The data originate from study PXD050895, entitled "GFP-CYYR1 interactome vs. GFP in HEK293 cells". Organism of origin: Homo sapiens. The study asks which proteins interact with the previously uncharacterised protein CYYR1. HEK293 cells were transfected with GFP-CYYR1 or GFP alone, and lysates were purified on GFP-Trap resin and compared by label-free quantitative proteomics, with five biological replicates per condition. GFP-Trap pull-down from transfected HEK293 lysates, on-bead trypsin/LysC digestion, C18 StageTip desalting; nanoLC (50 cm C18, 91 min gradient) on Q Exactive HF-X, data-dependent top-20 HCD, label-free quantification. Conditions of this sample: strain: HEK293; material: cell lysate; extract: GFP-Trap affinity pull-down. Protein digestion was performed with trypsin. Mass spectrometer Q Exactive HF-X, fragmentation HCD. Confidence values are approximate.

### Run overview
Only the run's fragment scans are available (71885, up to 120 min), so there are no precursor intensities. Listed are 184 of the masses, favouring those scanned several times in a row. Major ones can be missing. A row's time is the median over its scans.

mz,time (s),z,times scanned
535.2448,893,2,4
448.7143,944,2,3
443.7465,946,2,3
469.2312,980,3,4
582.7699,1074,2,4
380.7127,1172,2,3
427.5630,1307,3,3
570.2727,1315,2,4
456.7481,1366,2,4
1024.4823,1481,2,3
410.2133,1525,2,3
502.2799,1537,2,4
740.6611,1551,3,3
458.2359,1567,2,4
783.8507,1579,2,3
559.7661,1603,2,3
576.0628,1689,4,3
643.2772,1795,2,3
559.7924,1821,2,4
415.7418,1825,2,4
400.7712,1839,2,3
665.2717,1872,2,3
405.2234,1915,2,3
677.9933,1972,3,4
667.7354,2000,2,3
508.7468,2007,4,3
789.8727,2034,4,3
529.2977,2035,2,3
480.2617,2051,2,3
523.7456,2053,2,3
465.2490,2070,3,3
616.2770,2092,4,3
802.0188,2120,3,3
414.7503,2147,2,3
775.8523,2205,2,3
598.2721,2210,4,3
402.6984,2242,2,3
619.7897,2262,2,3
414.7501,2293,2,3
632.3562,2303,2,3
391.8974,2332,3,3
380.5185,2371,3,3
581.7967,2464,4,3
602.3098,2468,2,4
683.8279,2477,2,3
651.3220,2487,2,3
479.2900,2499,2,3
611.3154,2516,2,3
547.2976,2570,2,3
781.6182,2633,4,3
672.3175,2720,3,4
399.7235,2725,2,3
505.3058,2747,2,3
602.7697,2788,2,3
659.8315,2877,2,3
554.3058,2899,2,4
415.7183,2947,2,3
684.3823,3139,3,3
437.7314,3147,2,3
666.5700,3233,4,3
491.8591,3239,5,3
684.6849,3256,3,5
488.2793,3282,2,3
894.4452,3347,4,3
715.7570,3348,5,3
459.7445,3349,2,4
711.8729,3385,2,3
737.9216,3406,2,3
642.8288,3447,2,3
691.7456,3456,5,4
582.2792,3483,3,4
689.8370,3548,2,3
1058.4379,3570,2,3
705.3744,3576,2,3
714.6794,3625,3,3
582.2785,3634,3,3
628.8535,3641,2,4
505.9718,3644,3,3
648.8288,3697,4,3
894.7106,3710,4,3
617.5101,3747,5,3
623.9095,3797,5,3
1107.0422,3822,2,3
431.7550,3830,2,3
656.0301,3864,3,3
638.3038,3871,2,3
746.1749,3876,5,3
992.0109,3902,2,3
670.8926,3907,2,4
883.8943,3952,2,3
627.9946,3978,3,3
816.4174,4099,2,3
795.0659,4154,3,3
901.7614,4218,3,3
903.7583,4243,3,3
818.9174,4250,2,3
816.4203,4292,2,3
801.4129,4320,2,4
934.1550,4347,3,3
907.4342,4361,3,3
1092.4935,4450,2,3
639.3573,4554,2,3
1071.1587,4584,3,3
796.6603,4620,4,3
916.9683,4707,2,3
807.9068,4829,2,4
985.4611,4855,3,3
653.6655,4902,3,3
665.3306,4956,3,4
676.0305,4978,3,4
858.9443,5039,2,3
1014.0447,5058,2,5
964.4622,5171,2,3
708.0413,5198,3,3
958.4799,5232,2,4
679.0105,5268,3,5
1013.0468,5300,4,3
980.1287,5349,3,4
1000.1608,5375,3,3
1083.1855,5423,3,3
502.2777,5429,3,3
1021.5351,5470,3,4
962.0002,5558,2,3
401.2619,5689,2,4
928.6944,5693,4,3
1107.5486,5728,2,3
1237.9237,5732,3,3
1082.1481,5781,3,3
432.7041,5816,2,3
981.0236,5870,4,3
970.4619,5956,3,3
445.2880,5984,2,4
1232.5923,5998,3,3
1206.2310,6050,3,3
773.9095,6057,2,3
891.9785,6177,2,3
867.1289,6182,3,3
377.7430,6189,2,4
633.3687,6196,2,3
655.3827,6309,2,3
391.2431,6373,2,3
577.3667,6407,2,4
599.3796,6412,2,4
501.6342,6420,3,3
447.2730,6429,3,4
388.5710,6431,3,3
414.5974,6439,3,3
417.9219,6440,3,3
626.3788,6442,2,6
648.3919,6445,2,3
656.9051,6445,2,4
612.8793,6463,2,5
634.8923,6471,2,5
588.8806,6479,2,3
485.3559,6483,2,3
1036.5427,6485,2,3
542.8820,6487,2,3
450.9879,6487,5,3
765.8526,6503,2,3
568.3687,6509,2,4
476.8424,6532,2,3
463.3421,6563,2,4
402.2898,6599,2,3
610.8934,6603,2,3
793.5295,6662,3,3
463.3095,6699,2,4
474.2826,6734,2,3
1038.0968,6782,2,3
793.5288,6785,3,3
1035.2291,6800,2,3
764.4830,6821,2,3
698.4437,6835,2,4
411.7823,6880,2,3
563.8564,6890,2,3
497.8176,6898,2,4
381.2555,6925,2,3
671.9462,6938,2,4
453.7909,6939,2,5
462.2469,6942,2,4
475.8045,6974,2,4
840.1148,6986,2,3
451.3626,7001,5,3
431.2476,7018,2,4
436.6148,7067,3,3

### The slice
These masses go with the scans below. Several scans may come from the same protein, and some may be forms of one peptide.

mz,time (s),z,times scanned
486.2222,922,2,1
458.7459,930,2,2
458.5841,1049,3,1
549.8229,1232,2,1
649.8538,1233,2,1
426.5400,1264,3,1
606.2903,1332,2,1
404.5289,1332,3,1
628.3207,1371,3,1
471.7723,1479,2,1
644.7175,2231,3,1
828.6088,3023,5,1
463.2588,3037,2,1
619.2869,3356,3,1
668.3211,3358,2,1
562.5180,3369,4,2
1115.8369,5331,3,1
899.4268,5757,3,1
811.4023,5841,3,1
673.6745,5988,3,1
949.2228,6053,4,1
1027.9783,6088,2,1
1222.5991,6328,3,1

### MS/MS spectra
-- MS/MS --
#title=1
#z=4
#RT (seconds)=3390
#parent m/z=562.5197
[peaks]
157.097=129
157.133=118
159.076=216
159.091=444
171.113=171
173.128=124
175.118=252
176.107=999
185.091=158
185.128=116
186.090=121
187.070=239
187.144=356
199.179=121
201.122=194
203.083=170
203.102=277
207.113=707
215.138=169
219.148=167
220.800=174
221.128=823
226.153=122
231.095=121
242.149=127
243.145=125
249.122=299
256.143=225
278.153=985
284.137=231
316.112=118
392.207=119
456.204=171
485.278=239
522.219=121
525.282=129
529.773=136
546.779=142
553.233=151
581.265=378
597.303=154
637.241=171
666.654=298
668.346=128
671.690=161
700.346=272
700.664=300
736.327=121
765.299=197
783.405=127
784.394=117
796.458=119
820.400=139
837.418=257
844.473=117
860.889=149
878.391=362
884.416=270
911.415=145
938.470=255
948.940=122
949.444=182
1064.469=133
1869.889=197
Sequences that fit: {"FTTEEALRHPWLQDEDMK selected as M+1": "99%"}
Marked peaks:
- y2, 278.153
- a2, 221.128
- Imm-W, 159.091
- y9 2+, 581.265
- y7, 878.391
- b17 3+, 700.664
- b2, 249.122
- y16 3+, 666.654
- y17 3+, 700.346
- y14 2+, 884.416
- y6, 765.299
- y15 2+ iso1, 949.444
- y5, 637.241
- y8, 1064.469
- int PWLQ, 525.282
- y15 2+, 948.940
- y4, 522.219
- y12 2+, 784.394

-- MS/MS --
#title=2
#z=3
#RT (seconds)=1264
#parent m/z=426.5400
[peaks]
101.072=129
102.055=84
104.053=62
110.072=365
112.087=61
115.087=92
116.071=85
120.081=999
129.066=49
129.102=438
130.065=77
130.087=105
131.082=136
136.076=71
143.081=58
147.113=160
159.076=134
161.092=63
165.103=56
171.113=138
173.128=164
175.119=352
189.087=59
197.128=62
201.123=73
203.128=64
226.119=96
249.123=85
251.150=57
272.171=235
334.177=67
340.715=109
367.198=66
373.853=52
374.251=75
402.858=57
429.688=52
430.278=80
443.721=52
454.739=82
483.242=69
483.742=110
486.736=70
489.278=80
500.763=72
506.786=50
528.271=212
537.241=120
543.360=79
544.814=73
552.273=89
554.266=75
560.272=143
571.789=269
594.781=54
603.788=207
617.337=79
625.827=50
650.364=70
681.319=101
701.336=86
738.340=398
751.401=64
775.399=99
Sequences that fit: {"ASFERM(ox)DHLR": "90%"}
Marked peaks:
- Imm-F, 120.081
- Imm-H, 110.072
- y1, 175.119
- y9-CH4SO 2+, 571.789
- y8-CH4SO 2+, 528.271
- y9 2+, 603.788
- y8 2+, 560.272
- a2, 131.082
- b2, 159.076
- Imm-E, 102.055
- y7-CH4SO 2+, 454.739
- y7 2+, 486.736
- Imm-M, 104.053
- Imm-R-NH3, 112.087
- y9 3+, 402.858
- y9-H2O 2+, 594.781
- y8 3+, 373.853
Probable co-eluting peptide: FQRPGDPQSAQDKAR (4+), giving y3 374.251, y4 489.278, y5 617.337, b6 701.336

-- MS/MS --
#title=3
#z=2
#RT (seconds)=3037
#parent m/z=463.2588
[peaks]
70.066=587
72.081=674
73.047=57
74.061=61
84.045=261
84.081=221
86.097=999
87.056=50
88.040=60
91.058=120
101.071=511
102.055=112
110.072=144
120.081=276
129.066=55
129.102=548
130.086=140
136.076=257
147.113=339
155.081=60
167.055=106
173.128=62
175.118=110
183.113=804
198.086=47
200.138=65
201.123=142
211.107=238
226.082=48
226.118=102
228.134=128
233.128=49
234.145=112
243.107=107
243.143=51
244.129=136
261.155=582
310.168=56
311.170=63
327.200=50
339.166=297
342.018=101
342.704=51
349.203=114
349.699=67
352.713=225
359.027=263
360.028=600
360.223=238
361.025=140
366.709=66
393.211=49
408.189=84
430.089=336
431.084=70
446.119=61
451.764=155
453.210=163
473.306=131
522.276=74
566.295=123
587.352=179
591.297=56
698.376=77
Sequences that fit: {"(pyro)-QVQNLVNK": "99%"}
Marked peaks:
- Imm-L/I, 86.097
- a2, 183.113
- Imm-V, 72.081
- y2, 261.155
- y1-H2O, 129.102
- Imm-Q, 101.071
- y1, 147.113
- b3, 339.166
- a1, 84.045
- y3, 360.223
- b2, 211.107
- Imm-K-NH3, 84.081
- y5, 587.352
- b4, 453.210
- y1-NH3, 130.086
- y2-NH3, 244.129
- y4, 473.306
- int VQ, 228.134
- b5, 566.295
- int QN, 243.107
- y6-NH3, 698.376
- y6-NH3 2+, 349.699
- int VQ-CO, 200.138
- a3, 311.170
- y2-H2O, 243.143
- Imm-N, 87.056
- int NLV, 327.200

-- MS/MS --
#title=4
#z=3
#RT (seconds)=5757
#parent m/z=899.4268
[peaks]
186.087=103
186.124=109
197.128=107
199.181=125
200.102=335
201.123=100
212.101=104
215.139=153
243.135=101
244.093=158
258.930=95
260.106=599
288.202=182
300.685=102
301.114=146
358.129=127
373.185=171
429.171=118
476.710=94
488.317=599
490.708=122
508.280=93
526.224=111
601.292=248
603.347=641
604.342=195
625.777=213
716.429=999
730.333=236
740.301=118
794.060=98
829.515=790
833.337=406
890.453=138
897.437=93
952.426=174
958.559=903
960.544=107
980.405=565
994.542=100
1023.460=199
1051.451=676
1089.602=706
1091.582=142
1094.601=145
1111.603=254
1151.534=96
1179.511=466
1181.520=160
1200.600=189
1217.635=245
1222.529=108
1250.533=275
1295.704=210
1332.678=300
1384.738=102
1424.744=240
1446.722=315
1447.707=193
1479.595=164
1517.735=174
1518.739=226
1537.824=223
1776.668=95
Sequences that fit: {"SRELDECFAQANDQMEILDSLIR": "99%"}
Marked peaks:
- y6, 716.429
- y8, 958.559
- y7, 829.515
- y9, 1089.602
- b9, 1051.451
- y5, 603.347
- int QM, 260.106
- y4, 488.317
- b8, 980.405
- b10, 1179.511
- b7, 833.337
- int AQ, 200.102
- y12, 1446.722
- y11, 1332.678
- b11, 1250.533
- b5, 601.292
- y10, 1217.635
- b6, 730.333
- y13 iso1, 1518.739
- b11 2+, 625.777
- y2, 288.202
- y13, 1517.735
- b3, 373.185
- b13, 1479.595
- int DQ, 244.093
- int EL-CO, 215.139
- int AND, 301.114
- b8 2+, 490.708
- b13 2+, 740.301
- int QAND, 429.171
- b9 2+, 526.224
- int AN, 186.087
- int EL, 243.135
- int SL, 201.123

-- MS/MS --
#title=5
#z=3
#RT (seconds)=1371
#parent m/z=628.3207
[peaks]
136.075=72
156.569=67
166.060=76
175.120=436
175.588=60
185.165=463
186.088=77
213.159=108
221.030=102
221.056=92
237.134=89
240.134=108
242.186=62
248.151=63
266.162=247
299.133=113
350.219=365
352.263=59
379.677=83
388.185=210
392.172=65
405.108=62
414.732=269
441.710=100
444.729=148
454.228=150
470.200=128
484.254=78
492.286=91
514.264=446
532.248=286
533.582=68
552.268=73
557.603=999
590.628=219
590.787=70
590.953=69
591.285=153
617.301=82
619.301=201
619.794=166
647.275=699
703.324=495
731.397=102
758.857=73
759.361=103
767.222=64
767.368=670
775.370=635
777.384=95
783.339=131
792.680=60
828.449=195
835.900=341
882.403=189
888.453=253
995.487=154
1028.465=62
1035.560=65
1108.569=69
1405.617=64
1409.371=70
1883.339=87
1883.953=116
Sequences that fit: {"IVHKGDECILKDNNER": "99%"}
Marked peaks:
- y14 3+, 557.603
- y5, 647.275
- y13 2+, 767.368
- y6, 775.370
- y12 2+, 703.324
- a2, 185.165
- y1, 175.120
- b3, 350.219
- y14 2+, 835.900
- y4, 532.248
- y7, 888.453
- int HK, 266.162
- y15 3+, 590.628
- y6 2+, 388.185
- b8, 882.403
- b9, 995.487
- y7 2+, 444.729
- b2, 213.159
- y13-NH3 2+ iso1, 759.361
- b8 2+, 441.710
- int VH, 237.134
- y6-NH3 2+, 379.677
- y10 2+, 617.301
- y13-NH3 2+, 758.857
- b10, 1108.569
- y12, 1405.617
- int GDEC, 405.108
- int LK, 242.186

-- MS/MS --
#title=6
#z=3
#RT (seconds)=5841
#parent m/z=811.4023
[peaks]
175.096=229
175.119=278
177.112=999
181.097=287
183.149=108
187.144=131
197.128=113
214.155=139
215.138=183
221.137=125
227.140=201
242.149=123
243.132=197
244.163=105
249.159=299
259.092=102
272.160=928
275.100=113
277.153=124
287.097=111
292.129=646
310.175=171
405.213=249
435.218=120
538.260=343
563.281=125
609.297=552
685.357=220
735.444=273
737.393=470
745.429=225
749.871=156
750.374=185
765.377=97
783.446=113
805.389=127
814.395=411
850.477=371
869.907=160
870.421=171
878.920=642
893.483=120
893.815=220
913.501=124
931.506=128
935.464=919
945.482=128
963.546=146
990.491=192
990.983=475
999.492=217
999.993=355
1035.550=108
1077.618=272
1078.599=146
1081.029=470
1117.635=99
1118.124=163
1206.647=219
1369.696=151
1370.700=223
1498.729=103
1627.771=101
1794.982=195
Sequences that fit: {"SAIYQLEEEYENLLKASFER": "99%"}
Marked peaks:
- b3, 272.160
- y15 2+, 935.464
- int YQ, 292.129
- y14 2+, 878.920
- y5, 609.297
- y16-NH3 2+, 990.983
- y17 2+, 1081.029
- y6, 737.393
- y13 2+, 814.395
- y7, 850.477
- y16 2+ iso1, 999.993
- y4, 538.260
- int IY-CO, 249.159
- y1, 175.119
- int IYQ, 405.213
- y11 iso1, 1370.700
- y11 2+, 685.357
- y10, 1206.647
- y16 2+, 999.492
- int LE, 243.132
- y16-H2O 2+, 990.491
- y12 2+ iso1, 750.374
- int LE-CO, 215.138
- y14-H2O 2+, 869.907
- y12 2+, 749.871
- y11, 1369.696
- y8, 963.546
- int QL-CO, 214.155
- precursor-H2O 3+, 805.389
- b5, 563.281
- int IY, 277.153
- int QL, 242.149
- b4, 435.218
- a3, 244.163
- y12, 1498.729
- int EE, 259.092
- y13, 1627.771

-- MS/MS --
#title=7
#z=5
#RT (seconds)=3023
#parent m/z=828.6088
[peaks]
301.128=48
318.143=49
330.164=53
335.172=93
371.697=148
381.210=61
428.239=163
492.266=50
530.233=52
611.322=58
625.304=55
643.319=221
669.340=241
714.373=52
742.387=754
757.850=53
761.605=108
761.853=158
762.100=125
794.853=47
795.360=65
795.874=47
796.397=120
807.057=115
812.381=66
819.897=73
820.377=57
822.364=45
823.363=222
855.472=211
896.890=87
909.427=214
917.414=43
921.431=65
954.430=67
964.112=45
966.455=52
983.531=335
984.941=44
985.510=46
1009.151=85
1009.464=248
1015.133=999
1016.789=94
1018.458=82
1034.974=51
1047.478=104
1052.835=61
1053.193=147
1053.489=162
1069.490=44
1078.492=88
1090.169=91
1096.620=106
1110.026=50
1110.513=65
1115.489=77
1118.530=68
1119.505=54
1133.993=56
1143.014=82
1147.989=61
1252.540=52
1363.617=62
Sequences that fit: {"HYQTLVIQLPGYPQHQTVTTTEITHHGTCQDVNHNK": "90%"}
Marked peaks:
- y27 3+, 1015.133
- b6, 742.387
- b8, 983.531
- y18-H2O 2+, 1009.464
- b5, 643.319
- y24 3+, 909.427
- b7, 855.472
- b7 2+, 428.239
- b6 2+, 371.697
- b9, 1096.620
- y18 2+, 1018.458
- y10, 1115.489
- y20 2+, 1118.530
- y24 2+, 1363.617
- y28 3+, 1052.835
- y5, 611.322
- b5-H2O, 625.304
- b4, 530.233
- y11, 1252.540
- y20-NH3 2+, 1110.026
- b8 2+, 492.266
- int PGY, 318.143
- b2, 301.128
- y16 2+, 917.414

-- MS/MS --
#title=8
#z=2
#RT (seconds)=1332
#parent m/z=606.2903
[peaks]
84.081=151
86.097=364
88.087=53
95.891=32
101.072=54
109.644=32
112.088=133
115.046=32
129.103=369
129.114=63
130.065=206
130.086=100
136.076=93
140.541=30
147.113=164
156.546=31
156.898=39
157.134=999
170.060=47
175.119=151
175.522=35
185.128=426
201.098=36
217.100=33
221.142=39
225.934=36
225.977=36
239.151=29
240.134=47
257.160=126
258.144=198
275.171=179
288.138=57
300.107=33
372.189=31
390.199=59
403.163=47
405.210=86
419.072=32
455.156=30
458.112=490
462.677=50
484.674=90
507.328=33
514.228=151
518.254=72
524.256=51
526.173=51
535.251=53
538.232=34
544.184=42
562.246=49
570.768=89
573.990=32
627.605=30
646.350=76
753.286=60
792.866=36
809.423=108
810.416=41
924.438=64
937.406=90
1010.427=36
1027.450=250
Sequences that fit: {"ALCDYKQDQK": "99%"}
Marked peaks:
- a2, 157.134
- b2, 185.128
- y1-H2O, 129.103
- Imm-L/I, 86.097
- y8, 1027.450
- y2-NH3, 258.144
- y2, 275.171
- y1, 147.113
- Imm-K-NH3, 84.081
- y8 2+, 514.228
- y2-H2O, 257.160
- y6, 809.423
- y1-NH3, 130.086
- Imm-Y, 136.076
- b8, 937.406
- y9 2+, 570.768
- y6 2+, 405.210
- y5, 646.350
- y4, 518.254
- y7, 924.438
- y3, 390.199
- b3, 288.138
- Imm-Q, 101.072
- int DYKQ, 535.251
- b4, 403.163
- y8-NH3, 1010.427
- int LC, 217.100
- y3-H2O, 372.189

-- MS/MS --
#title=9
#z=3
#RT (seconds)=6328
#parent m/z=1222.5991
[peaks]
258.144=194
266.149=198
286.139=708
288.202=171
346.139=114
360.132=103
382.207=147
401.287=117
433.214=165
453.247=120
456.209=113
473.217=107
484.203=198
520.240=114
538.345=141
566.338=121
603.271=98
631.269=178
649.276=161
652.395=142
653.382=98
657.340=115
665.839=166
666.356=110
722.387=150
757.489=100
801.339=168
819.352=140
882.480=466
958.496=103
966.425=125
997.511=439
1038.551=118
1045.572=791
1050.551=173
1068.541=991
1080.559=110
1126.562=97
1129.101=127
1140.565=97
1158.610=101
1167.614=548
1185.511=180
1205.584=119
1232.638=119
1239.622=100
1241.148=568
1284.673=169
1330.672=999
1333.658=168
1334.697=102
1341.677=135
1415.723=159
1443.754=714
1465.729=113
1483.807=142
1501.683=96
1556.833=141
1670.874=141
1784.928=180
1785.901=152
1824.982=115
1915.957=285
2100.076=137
Sequences that fit: {"DGIFSESTFNSPQGVAIMNNIIYVADTENHLIR": "99%"}
Marked peaks:
- y11, 1330.672
- y9, 1068.541
- y12, 1443.754
- b3, 286.139
- y22 2+, 1241.148
- y10, 1167.614
- y7, 882.480
- y8, 997.511
- y16, 1915.957
- a3, 258.144
- b11, 1185.511
- y15, 1784.928
- b6-H2O, 631.269
- y18 2+, 1050.551
- y2, 288.202
- y23 2+, 1284.673
- y11 2+, 665.839
- b4, 433.214
- b6, 649.276
- y12 2+, 722.387
- y6-H2O 2+, 382.207
- y5, 652.395
- y14, 1670.874
- y4, 538.345
- y13, 1556.833
- b8-H2O, 819.352
- y18, 2100.076
- y24 2+, 1341.677
- b9-H2O, 966.425
- int PQGVA, 453.247
- y22-NH3 2+, 1232.638
- y3, 401.287
- y11-NH3 2+, 657.340
- b5, 520.240
- y26 2+, 1465.729
- int IMNN, 473.217
- y16 2+, 958.496
- int MNN, 360.132

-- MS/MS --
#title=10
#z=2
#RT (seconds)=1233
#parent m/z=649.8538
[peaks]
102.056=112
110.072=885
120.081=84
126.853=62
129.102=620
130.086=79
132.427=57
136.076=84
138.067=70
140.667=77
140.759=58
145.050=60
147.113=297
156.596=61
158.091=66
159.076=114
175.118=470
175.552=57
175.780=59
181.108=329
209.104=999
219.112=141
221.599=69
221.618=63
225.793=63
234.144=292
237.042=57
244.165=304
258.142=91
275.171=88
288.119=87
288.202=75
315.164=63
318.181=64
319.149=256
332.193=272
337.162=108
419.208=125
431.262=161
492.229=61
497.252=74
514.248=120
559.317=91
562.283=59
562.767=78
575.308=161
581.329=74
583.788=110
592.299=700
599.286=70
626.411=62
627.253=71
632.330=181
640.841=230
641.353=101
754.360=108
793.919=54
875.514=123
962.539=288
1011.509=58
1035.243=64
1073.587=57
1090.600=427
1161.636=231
Sequences that fit: {"HAQSGTIMAVKR": "90%"}
Marked peaks:
- b2, 209.104
- Imm-H, 110.072
- y1, 175.118
- y10, 1090.600
- a2, 181.108
- y9, 962.539
- b3-H2O, 319.149
- y11, 1161.636
- precursor-H2O 2+, 640.841
- y8, 875.514
- int GT, 159.076
- b3, 337.162
- y11 2+, 581.329
- y1-NH3, 158.091
- y10-NH3, 1073.587

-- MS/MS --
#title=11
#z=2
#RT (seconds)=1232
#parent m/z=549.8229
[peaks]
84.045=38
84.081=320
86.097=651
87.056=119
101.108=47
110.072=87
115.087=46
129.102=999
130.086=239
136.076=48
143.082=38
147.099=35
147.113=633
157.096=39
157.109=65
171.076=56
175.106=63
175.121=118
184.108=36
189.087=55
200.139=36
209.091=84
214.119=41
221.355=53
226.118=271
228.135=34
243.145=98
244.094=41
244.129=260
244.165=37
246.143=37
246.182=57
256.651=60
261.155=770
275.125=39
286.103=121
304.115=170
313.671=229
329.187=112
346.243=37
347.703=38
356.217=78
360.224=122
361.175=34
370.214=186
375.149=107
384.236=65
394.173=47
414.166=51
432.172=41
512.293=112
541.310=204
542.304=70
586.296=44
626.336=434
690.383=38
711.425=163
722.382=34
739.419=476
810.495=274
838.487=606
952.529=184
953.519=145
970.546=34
Against scan 3, this peptide measures about 173.13 Da heavier. The peaks in common include scan 3's y1, y2 and y3. Moved by the same mass: that scan's b2 to 384.236 (b3 here), b3 to 512.293 (b4 here), b4 to 626.336 (b5 here), b5 to 739.419 (b6 here).
Sequences that fit: {"RQVQNLVNK": "99%"}
Marked peaks:
- y1-H2O, 129.102
- y2, 261.155
- Imm-L/I, 86.097
- y1, 147.113
- b7, 838.487
- b6, 739.419
- b5, 626.336
- Imm-K-NH3, 84.081
- a7, 810.495
- y2-NH3, 244.129
- y1-NH3, 130.086
- b5 2+, 313.671
- precursor-NH3 2+, 541.310
- b6 2+, 370.214
- b8, 952.529
- a6, 711.425
- y3, 360.224
- Imm-N, 87.056
- b4, 512.293
- y2-H2O, 243.145
- b3, 384.236
- b4 2+, 256.651
- Imm-K, 101.108
- int VN, 214.119
- Imm-Q-NH3, 84.045
- int QV-CO, 200.139
- int QV, 228.135

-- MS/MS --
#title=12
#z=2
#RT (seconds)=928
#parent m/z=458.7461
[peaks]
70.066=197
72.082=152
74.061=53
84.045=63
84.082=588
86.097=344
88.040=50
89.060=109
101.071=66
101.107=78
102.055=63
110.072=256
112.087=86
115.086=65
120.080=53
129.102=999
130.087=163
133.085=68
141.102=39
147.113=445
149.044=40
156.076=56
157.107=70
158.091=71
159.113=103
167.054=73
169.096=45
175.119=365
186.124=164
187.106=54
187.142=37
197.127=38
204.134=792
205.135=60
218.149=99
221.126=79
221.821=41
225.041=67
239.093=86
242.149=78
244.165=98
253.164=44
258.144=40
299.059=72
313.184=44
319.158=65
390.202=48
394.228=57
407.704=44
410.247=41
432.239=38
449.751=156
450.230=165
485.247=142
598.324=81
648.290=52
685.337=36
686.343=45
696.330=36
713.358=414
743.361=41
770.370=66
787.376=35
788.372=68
Sequences that fit: {"RQAELDGK": "95%"}
Marked peaks:
- y1-H2O, 129.102
- y2, 204.134
- Imm-K-NH3, 84.082
- y1, 147.113
- b6, 713.358
- Imm-L/I, 86.097
- precursor-NH3 2+, 450.230
- y2-H2O, 186.124
- y1-NH3, 130.087
- b4, 485.247
- Imm-R-NH3, 112.087
- b5, 598.324
- Imm-K, 101.107
- b7, 770.370
- Imm-Q, 101.071
- y3, 319.158
- Imm-E-H2O, 84.045
- Imm-E, 102.055
- y2 iso1, 205.135
- y2-NH3, 187.106
- Imm-D, 88.040
- y7-NH3, 743.361
- y4, 432.239
- b6-NH3, 696.330

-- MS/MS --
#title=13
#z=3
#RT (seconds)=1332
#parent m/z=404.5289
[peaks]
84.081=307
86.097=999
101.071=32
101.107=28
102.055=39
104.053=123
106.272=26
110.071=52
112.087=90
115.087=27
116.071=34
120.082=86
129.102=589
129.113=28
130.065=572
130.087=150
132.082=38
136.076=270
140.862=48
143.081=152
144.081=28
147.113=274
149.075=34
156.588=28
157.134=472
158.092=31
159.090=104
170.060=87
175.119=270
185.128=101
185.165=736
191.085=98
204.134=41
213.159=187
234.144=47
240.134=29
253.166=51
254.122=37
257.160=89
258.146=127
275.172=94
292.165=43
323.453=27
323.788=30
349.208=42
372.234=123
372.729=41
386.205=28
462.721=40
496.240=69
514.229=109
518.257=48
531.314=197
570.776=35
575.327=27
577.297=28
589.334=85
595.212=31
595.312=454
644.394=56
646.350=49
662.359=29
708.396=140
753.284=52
The same neutral mass as scan 8, in a different charge state and at about the same time. Shared peaks include that scan's b2, y1, y2, y4, y5, y8 2+ and y9 2+.
Sequences that fit: {"ALCDYKQDQK": "99%"}
Marked peaks:
- Imm-L/I, 86.097
- y1-H2O, 129.102
- a2, 157.134
- Imm-K-NH3, 84.081
- y1, 147.113
- Imm-Y, 136.076
- y1-NH3, 130.087
- y2-NH3, 258.146
- y8 2+, 514.229
- b2, 185.128
- y2, 275.172
- y2-H2O, 257.160
- y5, 646.350
- y4, 518.257
- y7 2+, 462.721
- y9 2+, 570.776
- Imm-Q, 101.071
- Imm-K, 101.107

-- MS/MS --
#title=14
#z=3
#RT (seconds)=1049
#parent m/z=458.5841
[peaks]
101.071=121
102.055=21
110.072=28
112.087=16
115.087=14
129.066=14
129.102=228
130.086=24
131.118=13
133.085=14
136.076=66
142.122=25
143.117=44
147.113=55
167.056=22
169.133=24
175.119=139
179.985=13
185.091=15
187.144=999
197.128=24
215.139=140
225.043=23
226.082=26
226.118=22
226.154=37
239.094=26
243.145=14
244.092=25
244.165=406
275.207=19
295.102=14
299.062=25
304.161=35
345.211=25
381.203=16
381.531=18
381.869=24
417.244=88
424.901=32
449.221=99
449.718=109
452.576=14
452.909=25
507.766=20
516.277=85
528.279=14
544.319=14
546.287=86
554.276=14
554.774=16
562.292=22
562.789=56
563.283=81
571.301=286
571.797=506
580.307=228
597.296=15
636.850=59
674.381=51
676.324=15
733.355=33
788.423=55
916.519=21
Sequences that fit: {"TIQDKNKEIER": "99%"}
Marked peaks:
- a2, 187.144
- y9-NH3 2+, 571.797
- y9-H2O 2+, 571.301
- y9 2+, 580.307
- b2, 215.139
- y1, 175.119
- Imm-Q, 101.071
- y3, 417.244
- y4, 546.287
- y8 2+, 516.277
- y10 2+, 636.850
- y6, 788.423
- y5, 674.381
- y2, 304.161
- y10 3+, 424.901
- precursor-NH3 3+, 452.909
- int QD, 244.092
- b2-H2O, 197.128
- y7, 916.519
- Imm-E, 102.055
- y8-NH3 2+, 507.766
- Imm-R-NH3, 112.087
- y4-H2O, 528.279
- precursor-H2O 3+, 452.576
- int KN, 243.145

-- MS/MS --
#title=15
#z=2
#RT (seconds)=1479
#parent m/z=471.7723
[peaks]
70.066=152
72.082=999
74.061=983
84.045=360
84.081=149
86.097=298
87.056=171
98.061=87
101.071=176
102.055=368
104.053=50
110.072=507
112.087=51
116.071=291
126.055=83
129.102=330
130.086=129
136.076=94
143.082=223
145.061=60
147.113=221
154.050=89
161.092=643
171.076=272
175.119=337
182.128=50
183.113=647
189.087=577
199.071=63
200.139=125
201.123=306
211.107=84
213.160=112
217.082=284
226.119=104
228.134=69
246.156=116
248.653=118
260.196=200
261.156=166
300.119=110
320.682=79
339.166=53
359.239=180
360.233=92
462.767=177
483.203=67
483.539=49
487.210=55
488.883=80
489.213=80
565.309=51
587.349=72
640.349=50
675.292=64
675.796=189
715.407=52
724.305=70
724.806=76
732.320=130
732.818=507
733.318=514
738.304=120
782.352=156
Compared with scan 3, the neutral mass is about 17.03 Da heavier. Shared peaks include scan 3's y1, y2 and y5. Moved by the same mass: that scan's b2 to 228.134.
Sequences that fit: {"QVQNLVNK": "95%"}
Marked peaks:
- Imm-V, 72.082
- Imm-Q-NH3, 84.045
- y1-H2O, 129.102
- Imm-L/I, 86.097
- y1, 147.113
- precursor-H2O 2+, 462.767
- a1, 101.071
- Imm-N, 87.056
- y2, 261.156
- Imm-K-NH3, 84.081
- y1-NH3, 130.086
- a2, 200.139
- b2-NH3, 211.107
- y5, 587.349
- b2, 228.134
- b3-NH3, 339.166
- y6, 715.407
- b5-H2O, 565.309

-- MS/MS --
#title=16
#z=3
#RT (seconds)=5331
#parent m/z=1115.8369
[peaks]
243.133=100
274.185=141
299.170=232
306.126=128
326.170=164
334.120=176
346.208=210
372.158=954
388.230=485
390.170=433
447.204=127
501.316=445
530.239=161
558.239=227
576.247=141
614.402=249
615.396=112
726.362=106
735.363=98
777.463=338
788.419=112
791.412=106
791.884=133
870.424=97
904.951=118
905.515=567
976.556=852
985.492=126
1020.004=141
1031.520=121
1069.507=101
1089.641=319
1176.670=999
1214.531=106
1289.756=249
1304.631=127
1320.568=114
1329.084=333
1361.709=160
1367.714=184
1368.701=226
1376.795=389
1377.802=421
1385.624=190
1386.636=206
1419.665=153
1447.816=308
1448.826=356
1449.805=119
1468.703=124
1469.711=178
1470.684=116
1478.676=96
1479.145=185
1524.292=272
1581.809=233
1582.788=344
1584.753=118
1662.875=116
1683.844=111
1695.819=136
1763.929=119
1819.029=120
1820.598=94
Sequences that fit: {"EIM(ox)WINDCEEEELLYDWSDKNTNIAQK": "90%"}
Marked peaks:
- b3-H2O, 372.158
- b3, 390.170
- y22 2+, 1329.084
- int NIA, 299.170
- b4-H2O, 558.239
- y3, 346.208
- y23 2+, 1385.624
- b3-CH4SO, 326.170
- y12, 1419.665
- b4, 576.247
- y14, 1695.819
- y13 2+, 791.884
- int IM(ox)W, 447.204
- y15 2+, 904.951
- y22-NH3 2+, 1320.568
- y7, 788.419
- y20 2+, 1214.531
- b2, 243.133
- y24 2+, 1478.676

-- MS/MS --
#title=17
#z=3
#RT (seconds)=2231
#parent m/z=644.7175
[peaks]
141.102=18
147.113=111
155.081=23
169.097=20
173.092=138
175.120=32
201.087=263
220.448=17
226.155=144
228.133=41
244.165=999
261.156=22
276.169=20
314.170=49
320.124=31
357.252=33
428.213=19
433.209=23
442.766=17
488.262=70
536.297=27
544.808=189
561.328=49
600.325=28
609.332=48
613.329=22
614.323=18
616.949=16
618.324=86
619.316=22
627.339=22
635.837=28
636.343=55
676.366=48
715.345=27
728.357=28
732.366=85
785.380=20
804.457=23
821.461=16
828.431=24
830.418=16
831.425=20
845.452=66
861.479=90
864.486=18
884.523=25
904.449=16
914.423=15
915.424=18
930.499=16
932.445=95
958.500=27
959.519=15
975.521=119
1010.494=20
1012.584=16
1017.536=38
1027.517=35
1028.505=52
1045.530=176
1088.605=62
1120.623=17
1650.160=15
Sequences that fit: {"LSVIHRDVKPSNVLINK": "90%"}
Marked peaks:
- y4 2+, 244.165
- y1, 147.113
- y8, 884.523
- y2, 261.156
- y8 2+, 442.766
- b7, 821.461
Probable co-eluting peptide: AELNGKDGFIPK (2+), giving b2 201.087, b3 314.170, y3 357.252, b4 428.213, b6 613.329, y6 676.366, b7 728.357, b8 785.380, y7 804.457, y8 861.479, b9 932.445, y9 975.521, b10 1045.530, y10 1088.605

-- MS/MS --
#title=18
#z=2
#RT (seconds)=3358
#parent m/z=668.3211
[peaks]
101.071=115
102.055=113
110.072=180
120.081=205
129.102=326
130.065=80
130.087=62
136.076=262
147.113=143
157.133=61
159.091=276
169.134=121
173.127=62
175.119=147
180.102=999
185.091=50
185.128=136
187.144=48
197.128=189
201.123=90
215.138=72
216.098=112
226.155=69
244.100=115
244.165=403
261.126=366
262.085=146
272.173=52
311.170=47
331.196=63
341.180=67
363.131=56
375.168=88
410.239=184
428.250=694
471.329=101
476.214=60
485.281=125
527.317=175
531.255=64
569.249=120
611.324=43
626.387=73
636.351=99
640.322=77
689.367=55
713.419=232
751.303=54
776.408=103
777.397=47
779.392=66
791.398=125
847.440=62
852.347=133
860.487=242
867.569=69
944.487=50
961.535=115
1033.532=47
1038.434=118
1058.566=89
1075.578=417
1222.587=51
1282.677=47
Sequences that fit: {"IAIWTTECENR": "90%"}
Marked peaks:
- Imm-W, 159.091
- y1, 175.119
- b2, 185.128
- y7, 852.347
- y8, 1038.434
- Imm-E, 102.055
- a2, 157.133
- y6, 751.303
Probable co-eluting peptide: IM(ox)NTFSVVPSPK (2+), giving y1 147.113, y2 244.165, b2 261.126, y3 331.196, b3 375.168, y4 428.250, b4 476.214, y5 527.317, y6 626.387, y7 713.419, y8 860.487, y9 961.535, y10 1075.578

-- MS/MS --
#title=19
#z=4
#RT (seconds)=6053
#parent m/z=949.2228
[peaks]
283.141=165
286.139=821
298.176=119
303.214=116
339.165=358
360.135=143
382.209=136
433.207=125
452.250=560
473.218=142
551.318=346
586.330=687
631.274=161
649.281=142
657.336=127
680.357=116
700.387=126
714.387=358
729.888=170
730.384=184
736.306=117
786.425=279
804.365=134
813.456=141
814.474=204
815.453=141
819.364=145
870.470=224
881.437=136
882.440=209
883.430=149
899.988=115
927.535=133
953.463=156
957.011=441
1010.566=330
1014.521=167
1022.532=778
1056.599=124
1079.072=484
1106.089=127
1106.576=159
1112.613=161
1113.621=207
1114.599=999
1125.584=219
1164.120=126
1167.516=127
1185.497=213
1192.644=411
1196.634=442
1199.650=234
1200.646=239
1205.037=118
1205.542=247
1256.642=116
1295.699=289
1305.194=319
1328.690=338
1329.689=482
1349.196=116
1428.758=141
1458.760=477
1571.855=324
Compared with scan 9, this peptide measures about 128.09 Da heavier. The peaks in common include scan 9's b3, b4, b6 and b11. Moved by the same mass: scan 9's y7 to 1010.566 (y8 here), y8 to 1125.584 (y9 here), y9 to 1196.634 (y10 here), y10 to 1295.699 (y11 here), y11 to 1458.760 (y12 here).
Sequences that fit: {"DGIFSESTFNSPQGVAIMNNIIYVADTENHLIRK": "99%"}
Marked peaks:
- y19 2+, 1114.599
- b3, 286.139
- y17 2+, 1022.532
- y18 2+, 1079.072
- y12, 1458.760
- y10, 1196.634
- y16 2+, 957.011
- y21 2+, 1192.644
- y8, 1010.566
- y13, 1571.855
- y23 2+, 1305.194
- y11, 1295.699
- y13 2+, 786.425
- y23 3+, 870.470
- y9, 1125.584
- b11, 1185.497
- y12 2+ iso1, 730.384
- y12 2+, 729.888
- int PQG, 283.141
- b6-H2O, 631.274
- b8-H2O, 819.364
- int MNN, 360.135
- b6, 649.281
- int IMNN, 473.218
- int PQGV, 382.209
- y19-NH3 2+, 1106.089
- y20 2+, 1164.120
- b4, 433.207
- b7, 736.306
- y2, 303.214
- y15 2+, 899.988

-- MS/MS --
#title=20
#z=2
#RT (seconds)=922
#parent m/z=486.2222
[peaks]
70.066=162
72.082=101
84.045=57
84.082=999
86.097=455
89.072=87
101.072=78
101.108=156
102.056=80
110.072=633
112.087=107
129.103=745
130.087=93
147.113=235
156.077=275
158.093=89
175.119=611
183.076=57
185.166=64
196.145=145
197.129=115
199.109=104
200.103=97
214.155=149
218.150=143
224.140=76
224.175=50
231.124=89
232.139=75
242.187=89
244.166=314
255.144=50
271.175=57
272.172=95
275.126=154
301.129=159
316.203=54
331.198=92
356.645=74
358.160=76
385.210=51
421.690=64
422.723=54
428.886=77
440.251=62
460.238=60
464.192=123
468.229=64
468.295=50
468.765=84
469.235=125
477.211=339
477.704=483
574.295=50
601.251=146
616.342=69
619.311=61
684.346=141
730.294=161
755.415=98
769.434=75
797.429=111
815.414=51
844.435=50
Sequences that fit: {"QIEHCEGR": "99%"}
Marked peaks:
- Imm-H, 110.072
- y1, 175.119
- precursor-NH3 2+, 477.704
- Imm-L/I, 86.097
- y6, 730.294
- y5 2+, 301.129
- a2, 214.155
- y5, 601.251
- y4, 464.192
- Imm-R-NH3, 112.087
- y1-NH3, 158.093
- Imm-E, 102.056
- a1, 101.072
- b2-H2O, 224.140
- y2, 232.139
- y6-H2O 2+, 356.645
- Imm-E-H2O, 84.045

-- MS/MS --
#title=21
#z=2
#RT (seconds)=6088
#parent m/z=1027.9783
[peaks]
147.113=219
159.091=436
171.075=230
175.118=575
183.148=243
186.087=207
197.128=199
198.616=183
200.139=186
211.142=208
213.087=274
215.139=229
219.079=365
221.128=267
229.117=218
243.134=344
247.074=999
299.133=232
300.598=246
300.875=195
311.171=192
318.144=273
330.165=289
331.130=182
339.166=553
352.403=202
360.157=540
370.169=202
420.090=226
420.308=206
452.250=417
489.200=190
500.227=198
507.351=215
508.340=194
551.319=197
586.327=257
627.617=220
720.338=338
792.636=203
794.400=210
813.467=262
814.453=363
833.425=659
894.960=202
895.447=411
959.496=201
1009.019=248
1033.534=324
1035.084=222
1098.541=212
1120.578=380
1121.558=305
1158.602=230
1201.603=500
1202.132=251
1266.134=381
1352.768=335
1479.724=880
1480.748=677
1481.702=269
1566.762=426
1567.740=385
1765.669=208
Sequences that fit: {"DMLESPDFSTVLNTCLNR": "99%"}
Marked peaks:
- b2, 247.074
- y13, 1479.724
- y7, 833.425
- y1, 175.118
- b3, 360.157
- y14, 1566.762
- y10, 1120.578
- a2, 219.079
- y6, 720.338
- y9, 1033.534
- int LES, 330.165
- b4, 489.200

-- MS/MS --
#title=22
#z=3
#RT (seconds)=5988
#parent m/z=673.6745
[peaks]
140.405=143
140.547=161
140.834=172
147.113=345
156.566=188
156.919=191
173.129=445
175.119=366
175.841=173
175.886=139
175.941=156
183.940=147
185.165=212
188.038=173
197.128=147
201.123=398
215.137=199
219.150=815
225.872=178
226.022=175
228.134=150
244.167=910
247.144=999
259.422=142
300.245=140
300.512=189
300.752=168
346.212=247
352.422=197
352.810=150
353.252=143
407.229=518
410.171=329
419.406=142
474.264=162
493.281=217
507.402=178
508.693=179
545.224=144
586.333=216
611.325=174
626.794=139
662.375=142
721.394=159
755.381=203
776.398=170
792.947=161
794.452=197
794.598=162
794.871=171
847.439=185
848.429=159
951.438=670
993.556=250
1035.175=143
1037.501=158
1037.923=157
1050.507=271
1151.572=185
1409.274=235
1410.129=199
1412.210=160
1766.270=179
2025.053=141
Sequences that fit: {"VFVFFDLTVDDQSVYPK": "99%"}
Marked peaks:
- b2, 247.144
- y2, 244.167
- a2, 219.150
- y8, 951.438
- y3, 407.229
- y1, 147.113
- int FFD, 410.171
- y9, 1050.507
- b3, 346.212
- b4, 493.281
- b6, 755.381
- y10, 1151.572
- y6, 721.394

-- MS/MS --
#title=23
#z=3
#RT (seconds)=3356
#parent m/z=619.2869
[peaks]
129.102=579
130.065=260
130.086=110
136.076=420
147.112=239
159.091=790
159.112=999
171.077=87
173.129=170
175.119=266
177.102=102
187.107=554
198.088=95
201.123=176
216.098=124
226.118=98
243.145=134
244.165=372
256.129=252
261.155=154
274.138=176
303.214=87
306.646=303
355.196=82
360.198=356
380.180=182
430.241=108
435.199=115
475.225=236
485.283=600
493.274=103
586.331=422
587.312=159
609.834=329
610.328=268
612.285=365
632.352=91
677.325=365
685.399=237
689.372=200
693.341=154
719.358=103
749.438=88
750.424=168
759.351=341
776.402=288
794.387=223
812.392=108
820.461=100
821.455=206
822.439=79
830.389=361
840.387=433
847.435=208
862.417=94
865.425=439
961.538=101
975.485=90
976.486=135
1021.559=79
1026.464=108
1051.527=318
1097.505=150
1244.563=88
Sequences that fit: {"RYDLEYWAFHDGQR": "99%"}
Marked peaks:
- Imm-W, 159.091
- b6, 840.387
- Imm-Y, 136.076
- y5, 612.285
- b5, 677.325
- y7, 830.389
- y3, 360.198
- y6, 759.351
- y5 2+, 306.646
- y1, 175.119
- y4, 475.225
- y6 2+, 380.180
- b8, 1097.505
- b3, 435.199
- b7, 1026.464
- a6, 812.392
- b9, 1244.563

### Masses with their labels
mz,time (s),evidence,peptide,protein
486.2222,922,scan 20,QIEHCEGR,DSP
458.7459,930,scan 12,RQAELDGK,DSP
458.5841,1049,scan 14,TIQDKNKEIER,DSP
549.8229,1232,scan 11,RQVQNLVNK,DSP
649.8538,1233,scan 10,HAQSGTIMAVKR,MAP2K3
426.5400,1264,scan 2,ASFERM(ox)DHLR,DSP
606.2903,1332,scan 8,ALCDYKQDQK,DSP
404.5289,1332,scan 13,ALCDYKQDQK,DSP
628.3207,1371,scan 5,IVHKGDECILKDNNER,DSP
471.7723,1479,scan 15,QVQNLVNK,DSP
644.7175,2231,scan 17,LSVIHRDVKPSNVLINK,MAP2K3
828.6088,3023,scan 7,HYQTLVIQLPGYPQHQTVTTTEITHHGTCQDVNHNK,DSP
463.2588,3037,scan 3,(pyro)-QVQNLVNK,DSP
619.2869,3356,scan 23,RYDLEYWAFHDGQR,TRIM14
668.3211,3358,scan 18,IAIWTTECENR,EIF4E
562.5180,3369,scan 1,FTTEEALRHPWLQDEDMK selected as M+1,CHEK2
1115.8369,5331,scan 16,EIM(ox)WINDCEEEELLYDWSDKNTNIAQK,DSP
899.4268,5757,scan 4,SRELDECFAQANDQMEILDSLIR,DSP
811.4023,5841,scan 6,SAIYQLEEEYENLLKASFER,DSP
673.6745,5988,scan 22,VFVFFDLTVDDQSVYPK,CHEK2
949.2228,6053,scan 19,DGIFSESTFNSPQGVAIMNNIIYVADTENHLIRK,NHLRC2
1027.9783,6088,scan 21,DMLESPDFSTVLNTCLNR,PEX3
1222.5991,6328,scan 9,DGIFSESTFNSPQGVAIMNNIIYVADTENHLIR,NHLRC2

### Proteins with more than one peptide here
- Scans 1 and 22: 2 peptides of Serine/threonine-protein kinase Chk2 (CHEK2, O96017). These scans cover residues 198-214 and 475-492 of its 543 residues.
- Scans 2, 3, 4, 5, 6, 7, 8, 11, 12, 13, 14, 15, 16 and 20: 12 peptides of Desmoplakin (DSP, P15924). These scans cover residues 104-126, 246-270, 282-308, 433-441, 465-490, 618-653, 678-685, 1084-1091 and 1319-1329 of its 2871 residues.
- Scans 9 and 19: 2 peptides of NHL repeat-containing protein 2 (NHLRC2, Q8NBF2). These scans cover residues 270-303 of its 726 residues.
- Scans 10 and 17: 2 peptides of Dual specificity mitogen-activated protein kinase kinase 3 (MAP2K3, P46734). These scans cover residues 83-94 and 184-200 of its 347 residues.